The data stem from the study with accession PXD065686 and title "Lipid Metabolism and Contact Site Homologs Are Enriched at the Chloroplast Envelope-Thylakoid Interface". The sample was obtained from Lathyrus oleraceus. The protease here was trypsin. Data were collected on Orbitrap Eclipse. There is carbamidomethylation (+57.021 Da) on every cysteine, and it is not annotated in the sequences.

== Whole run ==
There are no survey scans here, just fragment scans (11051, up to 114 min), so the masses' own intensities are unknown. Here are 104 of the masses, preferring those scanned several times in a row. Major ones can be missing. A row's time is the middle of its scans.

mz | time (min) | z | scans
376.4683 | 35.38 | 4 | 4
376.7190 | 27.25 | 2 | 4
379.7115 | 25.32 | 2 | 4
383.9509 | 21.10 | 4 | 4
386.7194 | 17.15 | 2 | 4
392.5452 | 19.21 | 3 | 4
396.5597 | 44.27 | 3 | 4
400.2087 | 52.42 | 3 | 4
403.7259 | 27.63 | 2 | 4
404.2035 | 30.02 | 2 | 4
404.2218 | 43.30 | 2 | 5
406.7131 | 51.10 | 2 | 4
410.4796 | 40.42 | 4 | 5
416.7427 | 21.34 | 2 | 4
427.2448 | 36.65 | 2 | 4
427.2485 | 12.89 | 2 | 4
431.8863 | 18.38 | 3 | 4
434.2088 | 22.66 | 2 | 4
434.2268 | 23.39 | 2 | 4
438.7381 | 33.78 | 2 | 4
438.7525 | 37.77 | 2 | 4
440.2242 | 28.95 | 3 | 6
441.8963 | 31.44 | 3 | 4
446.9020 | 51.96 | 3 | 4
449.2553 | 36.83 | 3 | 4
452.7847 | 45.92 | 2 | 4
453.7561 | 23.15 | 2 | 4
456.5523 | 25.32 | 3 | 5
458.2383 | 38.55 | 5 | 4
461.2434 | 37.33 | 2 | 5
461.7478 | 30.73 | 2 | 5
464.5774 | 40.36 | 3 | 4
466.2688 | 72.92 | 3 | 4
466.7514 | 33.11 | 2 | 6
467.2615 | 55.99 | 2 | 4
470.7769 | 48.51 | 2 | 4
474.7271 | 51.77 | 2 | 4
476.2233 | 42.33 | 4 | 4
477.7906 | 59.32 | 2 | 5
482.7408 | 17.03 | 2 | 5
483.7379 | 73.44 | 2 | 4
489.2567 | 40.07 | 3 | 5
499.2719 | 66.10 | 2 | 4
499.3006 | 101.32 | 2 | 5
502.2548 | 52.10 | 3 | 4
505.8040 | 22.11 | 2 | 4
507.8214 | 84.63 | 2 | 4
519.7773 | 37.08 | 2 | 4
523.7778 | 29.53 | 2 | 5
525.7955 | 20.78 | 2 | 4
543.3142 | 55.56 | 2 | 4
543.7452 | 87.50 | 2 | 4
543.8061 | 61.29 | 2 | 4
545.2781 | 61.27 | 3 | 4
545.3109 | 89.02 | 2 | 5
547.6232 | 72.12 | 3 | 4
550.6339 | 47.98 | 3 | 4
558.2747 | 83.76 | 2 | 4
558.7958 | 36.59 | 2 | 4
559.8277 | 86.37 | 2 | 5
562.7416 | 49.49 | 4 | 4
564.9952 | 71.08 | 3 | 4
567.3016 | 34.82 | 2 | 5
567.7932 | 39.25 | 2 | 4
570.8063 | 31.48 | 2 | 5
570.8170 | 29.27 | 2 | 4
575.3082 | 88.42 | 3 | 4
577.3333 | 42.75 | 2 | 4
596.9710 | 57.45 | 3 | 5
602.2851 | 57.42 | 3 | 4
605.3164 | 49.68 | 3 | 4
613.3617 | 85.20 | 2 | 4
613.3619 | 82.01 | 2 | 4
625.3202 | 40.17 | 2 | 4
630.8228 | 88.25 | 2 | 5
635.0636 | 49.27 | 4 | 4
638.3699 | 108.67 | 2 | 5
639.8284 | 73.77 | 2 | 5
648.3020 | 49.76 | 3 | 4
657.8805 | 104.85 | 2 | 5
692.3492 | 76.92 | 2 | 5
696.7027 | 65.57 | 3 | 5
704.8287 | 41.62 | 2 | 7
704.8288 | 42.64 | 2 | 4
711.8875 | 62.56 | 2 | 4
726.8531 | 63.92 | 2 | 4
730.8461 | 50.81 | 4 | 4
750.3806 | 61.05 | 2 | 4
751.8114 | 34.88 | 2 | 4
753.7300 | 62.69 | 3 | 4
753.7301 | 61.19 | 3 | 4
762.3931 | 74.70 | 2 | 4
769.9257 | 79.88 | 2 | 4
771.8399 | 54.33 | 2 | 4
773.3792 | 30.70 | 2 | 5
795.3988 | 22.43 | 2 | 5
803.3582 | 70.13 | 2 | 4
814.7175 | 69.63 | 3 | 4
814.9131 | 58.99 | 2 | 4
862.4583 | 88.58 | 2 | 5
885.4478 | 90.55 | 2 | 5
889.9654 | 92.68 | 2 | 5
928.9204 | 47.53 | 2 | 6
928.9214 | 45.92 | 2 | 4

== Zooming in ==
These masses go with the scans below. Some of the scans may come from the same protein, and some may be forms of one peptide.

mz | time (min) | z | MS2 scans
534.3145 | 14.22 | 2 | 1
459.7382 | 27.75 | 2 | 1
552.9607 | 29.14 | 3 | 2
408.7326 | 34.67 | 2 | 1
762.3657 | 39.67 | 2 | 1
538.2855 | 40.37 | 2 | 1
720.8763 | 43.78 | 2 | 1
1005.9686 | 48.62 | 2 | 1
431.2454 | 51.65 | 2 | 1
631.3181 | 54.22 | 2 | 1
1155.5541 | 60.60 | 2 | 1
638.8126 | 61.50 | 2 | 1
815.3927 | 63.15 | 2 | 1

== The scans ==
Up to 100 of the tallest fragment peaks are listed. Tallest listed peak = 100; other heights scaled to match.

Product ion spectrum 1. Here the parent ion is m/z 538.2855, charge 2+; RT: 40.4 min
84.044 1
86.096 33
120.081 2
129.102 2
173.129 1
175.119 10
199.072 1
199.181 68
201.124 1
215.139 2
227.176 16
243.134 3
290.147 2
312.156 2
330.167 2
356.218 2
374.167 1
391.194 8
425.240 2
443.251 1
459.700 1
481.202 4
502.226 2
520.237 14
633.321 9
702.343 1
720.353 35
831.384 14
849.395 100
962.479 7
Fragment matches:
ion	m/z
imm. E-H2O	84.044
imm. L/I	86.096
SL-CO internal	173.129
y1	175.119
a2	199.181
SL internal	201.124
IE-CO internal	215.139
b2	227.176
IE internal	243.134
y2	290.147
IES-H2O internal	312.156
IES internal	330.167
b3	356.218
y3-NH3	374.167
y3	391.194
b4-H2O	425.240
b4	443.251
y4-H2O	502.226
y4	520.237
y5	633.321
y6-H2O	702.343
y6	720.353
y7-H2O	831.384
y7	849.395
y8	962.479
Candidate: LIESLETDR
Posterior probability: 99%
Not ruled out: n/a
Source protein: Peptidyl-prolyl cis-trans isomerase (KIW84_066604, A0A9D5ABT5)

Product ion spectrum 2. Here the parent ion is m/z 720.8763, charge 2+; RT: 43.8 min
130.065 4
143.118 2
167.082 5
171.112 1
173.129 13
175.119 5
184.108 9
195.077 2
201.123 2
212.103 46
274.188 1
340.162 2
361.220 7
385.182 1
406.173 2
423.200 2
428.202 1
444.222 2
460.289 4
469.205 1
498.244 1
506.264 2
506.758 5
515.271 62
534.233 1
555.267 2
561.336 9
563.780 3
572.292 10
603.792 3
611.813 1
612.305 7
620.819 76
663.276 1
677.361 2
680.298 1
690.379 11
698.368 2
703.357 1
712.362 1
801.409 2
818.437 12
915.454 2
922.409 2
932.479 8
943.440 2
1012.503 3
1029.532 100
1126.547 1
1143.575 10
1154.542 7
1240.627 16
Fragment matches:
ion	m/z
a2	173.129
y1	175.119
PN-CO internal	184.108
b2	201.123
PN internal	212.103
y2	274.188
PNQ internal	340.162
y3	361.220
PNPN internal	423.200
y4	460.289
PNQE internal	469.205
y9-H2O(2+)	506.264
y9-NH3(2+)	506.758
y9(2+)	515.271
y5	561.336
y10-NH3(2+)	563.780
y10(2+)	572.292
y11-H2O(2+)	611.813
y11-NH3(2+)	612.305
y11(2+)	620.819
y12(2+)	677.361
PNPNQE internal	680.298
y6	690.379
prec-NH3(2+)	712.362
y7-NH3	801.409
y7	818.437
y8-NH3	915.454
y8	932.479
y9-NH3	1012.503
y9	1029.532
y10-NH3	1126.547
y10	1143.575
y11	1240.627
Candidate: SLPNPNQETVSVR
Posterior probability: 99%
Not ruled out: n/a
Source protein: SOUL heme-binding family protein (KIW84_010657, A0A9D5BA31)

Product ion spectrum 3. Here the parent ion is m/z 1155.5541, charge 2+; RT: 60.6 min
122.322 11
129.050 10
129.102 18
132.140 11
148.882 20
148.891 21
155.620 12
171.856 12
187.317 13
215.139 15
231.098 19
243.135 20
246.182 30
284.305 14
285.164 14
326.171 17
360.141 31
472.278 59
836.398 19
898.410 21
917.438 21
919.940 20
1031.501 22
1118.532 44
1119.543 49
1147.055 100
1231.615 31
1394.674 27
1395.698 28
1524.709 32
Fragment matches:
ion	m/z
y1-H2O	129.102
a2	215.139
TE internal	231.098
b2	243.135
y2	246.182
b3-H2O	326.171
TEE internal	360.141
y4	472.278
b8-H2O	898.410
y10	1031.501
y11	1118.532
y11 iso1	1119.543
y12	1231.615
y13	1394.674
Candidate: EITEEGKEYLSSAAENSPEVK
Posterior probability: 90%
Not ruled out: n/a
Source protein: Protein FATTY ACID EXPORT 3, chloroplastic (KIW84_033921, A0A9D4XY60)

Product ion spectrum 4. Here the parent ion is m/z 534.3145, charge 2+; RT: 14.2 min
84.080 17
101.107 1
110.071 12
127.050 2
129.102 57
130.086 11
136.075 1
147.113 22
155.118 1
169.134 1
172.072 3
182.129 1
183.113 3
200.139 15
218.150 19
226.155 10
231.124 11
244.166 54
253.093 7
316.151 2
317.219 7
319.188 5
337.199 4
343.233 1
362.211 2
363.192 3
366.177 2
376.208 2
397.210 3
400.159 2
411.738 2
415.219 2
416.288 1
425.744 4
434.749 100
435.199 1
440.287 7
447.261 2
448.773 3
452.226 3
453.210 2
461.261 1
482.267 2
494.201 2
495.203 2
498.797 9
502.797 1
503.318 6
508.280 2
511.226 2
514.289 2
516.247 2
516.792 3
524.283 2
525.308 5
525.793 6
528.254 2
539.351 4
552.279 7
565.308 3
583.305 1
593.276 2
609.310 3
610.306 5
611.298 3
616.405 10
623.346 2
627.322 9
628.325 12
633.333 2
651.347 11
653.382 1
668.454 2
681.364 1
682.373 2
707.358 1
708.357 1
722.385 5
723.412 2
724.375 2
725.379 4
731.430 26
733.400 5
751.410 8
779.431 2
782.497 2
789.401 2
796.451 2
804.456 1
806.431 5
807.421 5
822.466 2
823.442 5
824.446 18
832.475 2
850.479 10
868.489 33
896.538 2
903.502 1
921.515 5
Fragment matches:
ion	m/z
imm. K-NH3	84.080
imm. K	101.107
imm. H	110.071
y1-H2O	129.102
y1-NH3	130.086
y1	147.113
b2-H2O	182.129
b2-NH3	183.113
b2	200.139
y2	218.150
HD internal	253.093
DLS internal	316.151
y3	317.219
b3-H2O	319.188
b3	337.199
HDL internal	366.177
b7(2+)	376.208
DLSV internal	415.219
y4	416.288
b8(2+)	425.744
y8(2+)	434.749
b4-NH3	435.199
b4	452.226
HDLS internal	453.210
b9(2+)	461.261
y9(2+)	498.797
y5	503.318
prec-H2O(2+)	525.308
b5	565.308
y6	616.405
a7	723.412
y7	731.430
b7-H2O	733.400
b7	751.410
b8-H2O	832.475
b8	850.479
y8	868.489
b9-H2O	903.502
b9	921.515
Candidate: AKHDLSVVAK
Posterior probability: 99%
Not ruled out: n/a
Source protein: Protein FATTY ACID EXPORT 3, chloroplastic (KIW84_033921, A0A9D4XY60)
Likely interfering peptide: GNNNKVPVPK [z=2] - b2 172.072, y2 244.166, y3 343.233, b4 400.159, y4 440.287, b5 528.254, b6 627.322, b7 724.375, b8 823.442

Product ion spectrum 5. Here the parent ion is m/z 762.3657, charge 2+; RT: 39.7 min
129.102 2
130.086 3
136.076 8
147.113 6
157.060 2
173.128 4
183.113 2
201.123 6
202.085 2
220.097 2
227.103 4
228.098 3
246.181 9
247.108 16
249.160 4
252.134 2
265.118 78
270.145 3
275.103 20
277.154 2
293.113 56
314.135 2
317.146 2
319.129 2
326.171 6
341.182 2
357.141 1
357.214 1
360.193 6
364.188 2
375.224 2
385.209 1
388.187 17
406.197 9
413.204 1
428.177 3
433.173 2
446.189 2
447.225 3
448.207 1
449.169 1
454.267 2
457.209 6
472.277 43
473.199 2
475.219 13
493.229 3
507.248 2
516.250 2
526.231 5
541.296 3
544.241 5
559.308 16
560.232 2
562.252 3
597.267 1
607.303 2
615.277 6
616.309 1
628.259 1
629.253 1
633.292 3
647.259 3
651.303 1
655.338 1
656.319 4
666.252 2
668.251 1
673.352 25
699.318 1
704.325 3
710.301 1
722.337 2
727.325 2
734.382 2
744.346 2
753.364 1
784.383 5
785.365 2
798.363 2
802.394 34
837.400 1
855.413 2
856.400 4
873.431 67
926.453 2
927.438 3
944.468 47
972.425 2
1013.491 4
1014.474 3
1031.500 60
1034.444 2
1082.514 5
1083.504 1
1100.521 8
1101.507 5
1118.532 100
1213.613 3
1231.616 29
Against scan 3, this peptide measures about 786.38 Da lighter. Shared peaks include that scan's y2, y4, y10, y11 and y12.
Fragment matches:
ion	m/z
y1-H2O	129.102
y1-NH3	130.086
imm. Y	136.076
y1	147.113
LS-CO internal	173.128
LS-H2O internal	183.113
LS internal	201.123
PE internal	227.103
y2	246.181
YL-CO internal	249.160
a2	265.118
b2-H2O	275.103
YL internal	277.154
b2	293.113
SPE internal	314.135
SSAA internal	317.146
PEV internal	326.171
y3-H2O	357.214
YLS internal	364.188
y3	375.224
b3-H2O	388.187
b3	406.197
SPEV internal	413.204
ENSP internal	428.177
y4-H2O	454.267
y4	472.277
b4-H2O	475.219
b4	493.229
y10-H2O(2+)	507.248
y10(2+)	516.250
y5-H2O	541.296
y5	559.308
b5-H2O	562.252
y12-H2O(2+)	607.303
y12(2+)	616.309
b6-H2O	633.292
b6	651.303
y6-H2O	655.338
y6-NH3	656.319
y6	673.352
b7-H2O	704.325
b7	722.337
prec-H2O(2+)	753.364
y7-H2O	784.383
y7-NH3	785.365
y7	802.394
y8-H2O	855.413
y8-NH3	856.400
y8	873.431
y9-H2O	926.453
y9-NH3	927.438
y9	944.468
y10-H2O	1013.491
y10-NH3	1014.474
y10	1031.500
b10-H2O	1034.444
y11-H2O	1100.521
y11-NH3	1101.507
y11	1118.532
y12-H2O	1213.613
y12	1231.616
Candidate: EYLSSAAENSPEVK
Posterior probability: 99%
Not ruled out: n/a
Source protein: Protein FATTY ACID EXPORT 3, chloroplastic (KIW84_033921, A0A9D4XY60)

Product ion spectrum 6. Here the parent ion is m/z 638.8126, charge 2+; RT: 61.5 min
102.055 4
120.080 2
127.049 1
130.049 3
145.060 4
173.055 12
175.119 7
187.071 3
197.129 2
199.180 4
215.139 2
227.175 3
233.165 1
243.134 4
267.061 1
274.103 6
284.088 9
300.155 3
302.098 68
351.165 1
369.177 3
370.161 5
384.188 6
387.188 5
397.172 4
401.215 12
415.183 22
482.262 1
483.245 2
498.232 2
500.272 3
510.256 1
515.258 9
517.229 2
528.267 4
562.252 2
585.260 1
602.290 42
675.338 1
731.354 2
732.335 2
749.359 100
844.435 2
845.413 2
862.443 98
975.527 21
Fragment matches:
ion	m/z
imm. E	102.055
imm. F	120.080
a2	145.060
b2	173.055
y1	175.119
GE internal	187.071
IL-CO internal	199.180
EI-CO internal	215.139
IL internal	227.175
EI internal	243.134
a3	274.103
b3-H2O	284.088
GEI internal	300.155
b3	302.098
y3-NH3	384.188
a4	387.188
b4-H2O	397.172
y3	401.215
b4	415.183
y4-NH3	498.232
a5	500.272
b5-H2O	510.256
y4	515.258
b5	528.267
y5-NH3	585.260
y5	602.290
b6	675.338
y6-H2O	731.354
y6-NH3	732.335
y6	749.359
y7-H2O	844.435
y7-NH3	845.413
y7	862.443
y8	975.527
Candidate: DGEILFSNPER
Posterior probability: 99%
Not ruled out: n/a
Source protein: Transmembrane protein (KIW84_053393, A0A9D4WT45)

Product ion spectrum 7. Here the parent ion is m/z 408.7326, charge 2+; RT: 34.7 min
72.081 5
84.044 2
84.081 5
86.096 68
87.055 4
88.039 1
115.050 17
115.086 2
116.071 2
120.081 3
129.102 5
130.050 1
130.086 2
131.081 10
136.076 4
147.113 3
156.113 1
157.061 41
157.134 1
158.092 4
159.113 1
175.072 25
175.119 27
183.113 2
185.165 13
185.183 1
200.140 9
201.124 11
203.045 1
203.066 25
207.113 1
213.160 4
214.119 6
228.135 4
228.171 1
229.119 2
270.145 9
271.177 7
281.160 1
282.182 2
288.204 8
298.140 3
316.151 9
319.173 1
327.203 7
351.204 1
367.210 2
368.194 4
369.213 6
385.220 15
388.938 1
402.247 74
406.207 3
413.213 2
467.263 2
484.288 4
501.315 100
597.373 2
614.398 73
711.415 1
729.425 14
Fragment matches:
ion	m/z
imm. V	72.081
imm. L/I	86.096
imm. N	87.055
imm. D	88.039
y1-NH3	158.092
a2	175.072
y1	175.119
LV-CO internal	185.165
NI-CO internal	200.140
DL-CO internal	201.124
b2	203.066
LV internal	213.160
VN internal	214.119
NI internal	228.135
DL internal	229.119
y2-NH3	271.177
y2	288.204
b3-H2O	298.140
b3	316.151
LVN internal	327.203
y3-NH3	385.220
y3	402.247
y4-NH3	484.288
y4	501.315
y5-NH3	597.373
y5	614.398
y6-H2O	711.415
y6	729.425
Candidate: SDLVNIR
Posterior probability: 99%
Not ruled out: n/a
Source protein: K(+) efflux antiporter 3 (KIW84_072687, A0A9D4VLY1)

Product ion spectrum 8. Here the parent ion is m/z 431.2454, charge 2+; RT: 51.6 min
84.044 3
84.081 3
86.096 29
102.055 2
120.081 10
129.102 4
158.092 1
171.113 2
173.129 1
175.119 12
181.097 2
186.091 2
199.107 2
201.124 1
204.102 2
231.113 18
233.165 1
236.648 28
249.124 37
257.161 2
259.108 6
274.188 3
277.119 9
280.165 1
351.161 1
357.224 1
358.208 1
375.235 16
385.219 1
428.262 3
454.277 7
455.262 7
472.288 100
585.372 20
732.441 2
Fragment matches:
ion	m/z
imm. E-H2O	84.044
imm. L/I	86.096
a1	102.055
imm. F	120.081
y1-NH3	158.092
PT-CO internal	171.113
TV-CO internal	173.129
y1	175.119
PT-H2O internal	181.097
PT internal	199.107
TV internal	201.124
y4(2+)	236.648
a2	249.124
y2-NH3	257.161
b2-H2O	259.108
y2	274.188
b2	277.119
y3-H2O	357.224
y3-NH3	358.208
y3	375.235
y4-H2O	454.277
y4-NH3	455.262
y4	472.288
y5	585.372
y6	732.441
Candidate: EFLPTVR
Posterior probability: 99%
Not ruled out: n/a
Source protein: Fructokinase-like 1 (KIW84_076637, A0A9D5A3R4)

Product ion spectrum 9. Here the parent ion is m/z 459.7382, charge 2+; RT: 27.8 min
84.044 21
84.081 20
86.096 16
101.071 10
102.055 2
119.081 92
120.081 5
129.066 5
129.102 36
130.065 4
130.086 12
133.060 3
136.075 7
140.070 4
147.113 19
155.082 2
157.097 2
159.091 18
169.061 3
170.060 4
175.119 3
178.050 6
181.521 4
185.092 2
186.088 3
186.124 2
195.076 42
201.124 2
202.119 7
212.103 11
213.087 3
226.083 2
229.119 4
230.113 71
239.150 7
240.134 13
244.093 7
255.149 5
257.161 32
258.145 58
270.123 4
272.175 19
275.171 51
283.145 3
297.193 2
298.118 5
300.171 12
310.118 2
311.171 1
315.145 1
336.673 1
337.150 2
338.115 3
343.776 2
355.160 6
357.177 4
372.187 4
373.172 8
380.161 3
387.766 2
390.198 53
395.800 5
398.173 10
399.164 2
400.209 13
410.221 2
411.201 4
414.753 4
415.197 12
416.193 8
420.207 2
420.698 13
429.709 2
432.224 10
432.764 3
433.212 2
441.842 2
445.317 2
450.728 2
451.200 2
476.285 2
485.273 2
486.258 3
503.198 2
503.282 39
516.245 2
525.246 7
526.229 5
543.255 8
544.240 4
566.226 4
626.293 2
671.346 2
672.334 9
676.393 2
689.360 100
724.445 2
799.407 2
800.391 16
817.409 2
Fragment matches:
ion	m/z
imm. Q-NH3	84.044
imm. K-NH3	84.081
imm. L/I	86.096
imm. Q	101.071
y1-H2O	129.102
y1-NH3	130.086
y1	147.113
imm. W	159.091
LD-CO internal	201.124
a2	202.119
b2-H2O	212.103
b2-NH3	213.087
LD internal	229.119
b2	230.113
DQ internal	244.093
y2-H2O	257.161
y2-NH3	258.145
WL-CO internal	272.175
y2	275.171
WL internal	300.171
QW internal	315.145
y5-NH3(2+)	336.673
LDQ internal	357.177
y3-H2O	372.187
y3-NH3	373.172
y3	390.198
b3-NH3	399.164
y6-H2O(2+)	400.209
WLD internal	415.197
b3	416.193
prec-H2O(2+)	450.728
y4-H2O	485.273
y4-NH3	486.258
y4	503.282
QWLD internal	543.255
b5-H2O	626.293
y5-H2O	671.346
y5-NH3	672.334
y5	689.360
y6-H2O	799.407
y6-NH3	800.391
Candidate: TQWLDQK
Posterior probability: 99%
Not ruled out: n/a
Source protein: Peptidyl-prolyl cis-trans isomerase (KIW84_066604, A0A9D5ABT5)

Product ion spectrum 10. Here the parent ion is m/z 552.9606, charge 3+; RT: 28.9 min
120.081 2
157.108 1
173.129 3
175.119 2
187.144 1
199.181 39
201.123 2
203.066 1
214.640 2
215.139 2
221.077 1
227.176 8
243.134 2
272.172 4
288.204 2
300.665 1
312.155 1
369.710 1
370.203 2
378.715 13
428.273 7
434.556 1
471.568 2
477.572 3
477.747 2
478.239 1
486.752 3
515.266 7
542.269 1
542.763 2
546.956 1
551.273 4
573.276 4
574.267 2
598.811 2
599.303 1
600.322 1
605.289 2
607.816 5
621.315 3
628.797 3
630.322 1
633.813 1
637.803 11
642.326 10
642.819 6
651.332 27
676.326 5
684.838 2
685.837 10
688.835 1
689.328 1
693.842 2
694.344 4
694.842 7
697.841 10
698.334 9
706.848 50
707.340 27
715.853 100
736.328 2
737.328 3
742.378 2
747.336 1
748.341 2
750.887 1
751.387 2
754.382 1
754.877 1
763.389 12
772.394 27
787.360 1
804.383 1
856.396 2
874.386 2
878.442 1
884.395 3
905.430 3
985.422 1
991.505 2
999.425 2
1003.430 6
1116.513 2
Fragment matches:
ion	m/z
y1-H2O	157.108
SL-CO internal	173.129
y1	175.119
a2	199.181
SL internal	201.123
y3(2+)	214.640
IE-CO internal	215.139
b2	227.176
IE internal	243.134
y2	272.172
y5(2+)	300.665
y6-H2O(2+)	369.710
y6-NH3(2+)	370.203
y6(2+)	378.715
y3	428.273
y11(3+)	434.556
y12(3+)	477.572
y8-H2O(2+)	477.747
y8-NH3(2+)	478.239
y8(2+)	486.752
y13(3+)	515.266
y9-H2O(2+)	542.269
y9-NH3(2+)	542.763
prec-H2O(3+)	546.956
y9(2+)	551.273
y10-H2O(2+)	598.811
y10-NH3(2+)	599.303
y5	600.322
y10(2+)	607.816
y11-H2O(2+)	642.326
y11-NH3(2+)	642.819
y11(2+)	651.332
b12-NH3(2+)	684.838
y12-H2O(2+)	706.848
y12-NH3(2+)	707.340
y12(2+)	715.853
y13-H2O(2+)	763.389
y13(2+)	772.394
Candidate: LIESLETDRGDRPR
Posterior probability: 99%
Not ruled out: n/a
Source protein: Peptidyl-prolyl cis-trans isomerase (KIW84_066604, A0A9D5ABT5)

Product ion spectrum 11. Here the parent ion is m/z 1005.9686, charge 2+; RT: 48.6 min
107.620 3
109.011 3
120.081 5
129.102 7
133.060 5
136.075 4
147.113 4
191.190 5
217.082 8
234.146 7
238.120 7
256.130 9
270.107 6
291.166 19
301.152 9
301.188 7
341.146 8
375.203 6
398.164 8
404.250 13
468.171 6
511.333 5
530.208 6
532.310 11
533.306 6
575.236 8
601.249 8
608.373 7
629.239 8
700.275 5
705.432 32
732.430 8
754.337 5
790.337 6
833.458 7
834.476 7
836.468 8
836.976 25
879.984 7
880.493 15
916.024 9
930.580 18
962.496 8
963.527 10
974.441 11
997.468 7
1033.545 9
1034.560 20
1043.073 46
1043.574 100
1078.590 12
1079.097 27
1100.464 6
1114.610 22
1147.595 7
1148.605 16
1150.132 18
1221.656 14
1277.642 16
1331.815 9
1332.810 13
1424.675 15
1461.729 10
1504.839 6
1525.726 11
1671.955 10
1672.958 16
Fragment matches:
ion	m/z
y1-H2O	129.102
y1	147.113
y2	234.146
y3	291.166
b4	301.152
b5-H2O	398.164
y4	404.250
y5	532.310
y7	732.430
y14-NH3(2+)	754.337
y8	833.458
y9	962.496
prec-NH3(2+)	997.468
y10	1033.545
y11	1147.595
Candidate: AGATDATM(+15.99)ENAETSLQLGSK
Posterior probability: 99%
Not ruled out: n/a
Source protein: K(+) efflux antiporter 3 (KIW84_072687, A0A9D4VLY1)

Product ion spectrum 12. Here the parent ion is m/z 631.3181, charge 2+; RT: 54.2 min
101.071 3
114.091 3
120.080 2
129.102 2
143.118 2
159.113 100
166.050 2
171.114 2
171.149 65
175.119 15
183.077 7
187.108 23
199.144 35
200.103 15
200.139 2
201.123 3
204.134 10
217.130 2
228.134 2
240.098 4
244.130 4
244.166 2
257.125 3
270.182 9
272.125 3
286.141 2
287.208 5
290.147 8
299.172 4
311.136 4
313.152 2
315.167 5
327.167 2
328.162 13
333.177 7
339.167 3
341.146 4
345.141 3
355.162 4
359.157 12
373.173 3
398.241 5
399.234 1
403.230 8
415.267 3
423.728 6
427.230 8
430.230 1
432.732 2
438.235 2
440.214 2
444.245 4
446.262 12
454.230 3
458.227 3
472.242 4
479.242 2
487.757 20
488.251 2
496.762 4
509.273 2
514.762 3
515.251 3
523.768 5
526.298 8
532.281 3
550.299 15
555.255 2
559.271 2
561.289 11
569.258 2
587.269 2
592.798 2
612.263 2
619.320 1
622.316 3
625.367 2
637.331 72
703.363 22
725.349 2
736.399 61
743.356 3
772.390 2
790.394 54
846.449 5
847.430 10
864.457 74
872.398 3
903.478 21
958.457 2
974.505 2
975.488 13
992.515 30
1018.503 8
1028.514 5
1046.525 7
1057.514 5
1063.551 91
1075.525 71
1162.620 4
Fragment matches:
ion	m/z
y1-H2O	129.102
a2	159.113
b2	187.108
y2	204.134
b3	244.130
VGD internal	272.125
GDL internal	286.141
y3-H2O	315.167
y3	333.177
b4-H2O	341.146
SAAD internal	345.141
b4	359.157
GDLS internal	373.173
a5	444.245
y4	446.262
b5-H2O	454.230
b5	472.242
b6	559.271
y5	561.289
prec-H2O(2+)	622.316
y7	703.363
y8-H2O	772.390
y8	790.394
y9	903.478
y10	1018.503
y11-H2O	1057.514
y11	1075.525
Candidate: SVGDLSAADLEGK
Posterior probability: 99%
Not ruled out: n/a
Source protein: Phosphoglycerate kinase (KIW84_010283, A0A9D5B9J8)
Likely interfering peptide: VVAQQVSFIDR [z=2] - y1 175.119, b2 199.144, b3 270.182, y2 290.147, b4 398.241, y3 403.230, b5 526.298, y4 550.299, b6 625.367, y5 637.331, y6 736.399, y7 864.457, y8 992.515, y9 1063.551, y10 1162.620

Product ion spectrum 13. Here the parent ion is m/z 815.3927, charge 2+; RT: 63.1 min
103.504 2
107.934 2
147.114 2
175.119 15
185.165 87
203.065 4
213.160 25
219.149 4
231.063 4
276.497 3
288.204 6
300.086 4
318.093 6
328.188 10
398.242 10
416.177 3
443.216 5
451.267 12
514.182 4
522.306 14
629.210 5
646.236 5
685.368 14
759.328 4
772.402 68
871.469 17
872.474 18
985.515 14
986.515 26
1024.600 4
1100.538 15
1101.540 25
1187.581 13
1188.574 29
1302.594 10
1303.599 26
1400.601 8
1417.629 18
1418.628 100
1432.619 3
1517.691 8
Fragment matches:
ion	m/z
y1	175.119
a2	185.165
DS internal	203.065
b2	213.160
DD internal	231.063
y2	288.204
DDS-H2O internal	300.086
DDS internal	318.093
b3	328.188
SDNV internal	416.177
b4	443.216
y3	451.267
y4	522.306
y5	685.368
y6	772.402
y7	871.469
y7 iso1	872.474
y8	985.515
y9	1100.538
y10	1187.581
y11	1302.594
y12-NH3	1400.601
y12	1417.629
Candidate: IVDDSDNVSYAYLR
Posterior probability: 99%
Not ruled out: n/a
Source protein: Inactive heme oxygenase 2 (KIW84_060302, A0A9D4W1Y8)

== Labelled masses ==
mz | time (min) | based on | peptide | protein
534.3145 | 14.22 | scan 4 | AKHDLSVVAK | Protein FATTY ACID EXPORT 3, chloroplastic (A0A9D4XY60)
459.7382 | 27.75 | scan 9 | TQWLDQK | Peptidyl-prolyl cis-trans isomerase (A0A9D5ABT5)
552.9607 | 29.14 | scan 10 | LIESLETDRGDRPR | Peptidyl-prolyl cis-trans isomerase (A0A9D5ABT5)
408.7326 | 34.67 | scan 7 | SDLVNIR | K(+) efflux antiporter 3 (A0A9D4VLY1)
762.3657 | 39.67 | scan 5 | EYLSSAAENSPEVK | Protein FATTY ACID EXPORT 3, chloroplastic (A0A9D4XY60)
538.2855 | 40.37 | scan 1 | LIESLETDR | Peptidyl-prolyl cis-trans isomerase (A0A9D5ABT5)
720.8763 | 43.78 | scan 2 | SLPNPNQETVSVR | SOUL heme-binding family protein (A0A9D5BA31)
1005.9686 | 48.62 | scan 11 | AGATDATM(+15.99)ENAETSLQLGSK | K(+) efflux antiporter 3 (A0A9D4VLY1)
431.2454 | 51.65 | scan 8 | EFLPTVR | Fructokinase-like 1 (A0A9D5A3R4)
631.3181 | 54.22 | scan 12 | SVGDLSAADLEGK | Phosphoglycerate kinase (A0A9D5B9J8)
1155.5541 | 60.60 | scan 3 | EITEEGKEYLSSAAENSPEVK | Protein FATTY ACID EXPORT 3, chloroplastic (A0A9D4XY60)
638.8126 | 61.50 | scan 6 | DGEILFSNPER | Transmembrane protein (A0A9D4WT45)
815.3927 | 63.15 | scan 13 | IVDDSDNVSYAYLR | Inactive heme oxygenase 2 (A0A9D4W1Y8)

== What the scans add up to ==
- Scans 1, 9 and 10: 3 peptides of Peptidyl-prolyl cis-trans isomerase (KIW84_066604, A0A9D5ABT5). These scans cover residues 200-206 and 222-235 of its 249 residues.
- Scans 3, 4 and 5: 3 peptides of Protein FATTY ACID EXPORT 3, chloroplastic (KIW84_033921, A0A9D4XY60). These scans cover residues 138-168 of its 307 residues.
- Scans 7 and 11: 2 peptides of K(+) efflux antiporter 3 (KIW84_072687, A0A9D4VLY1). These scans cover residues 218-224 and 642-661 of its 794 residues.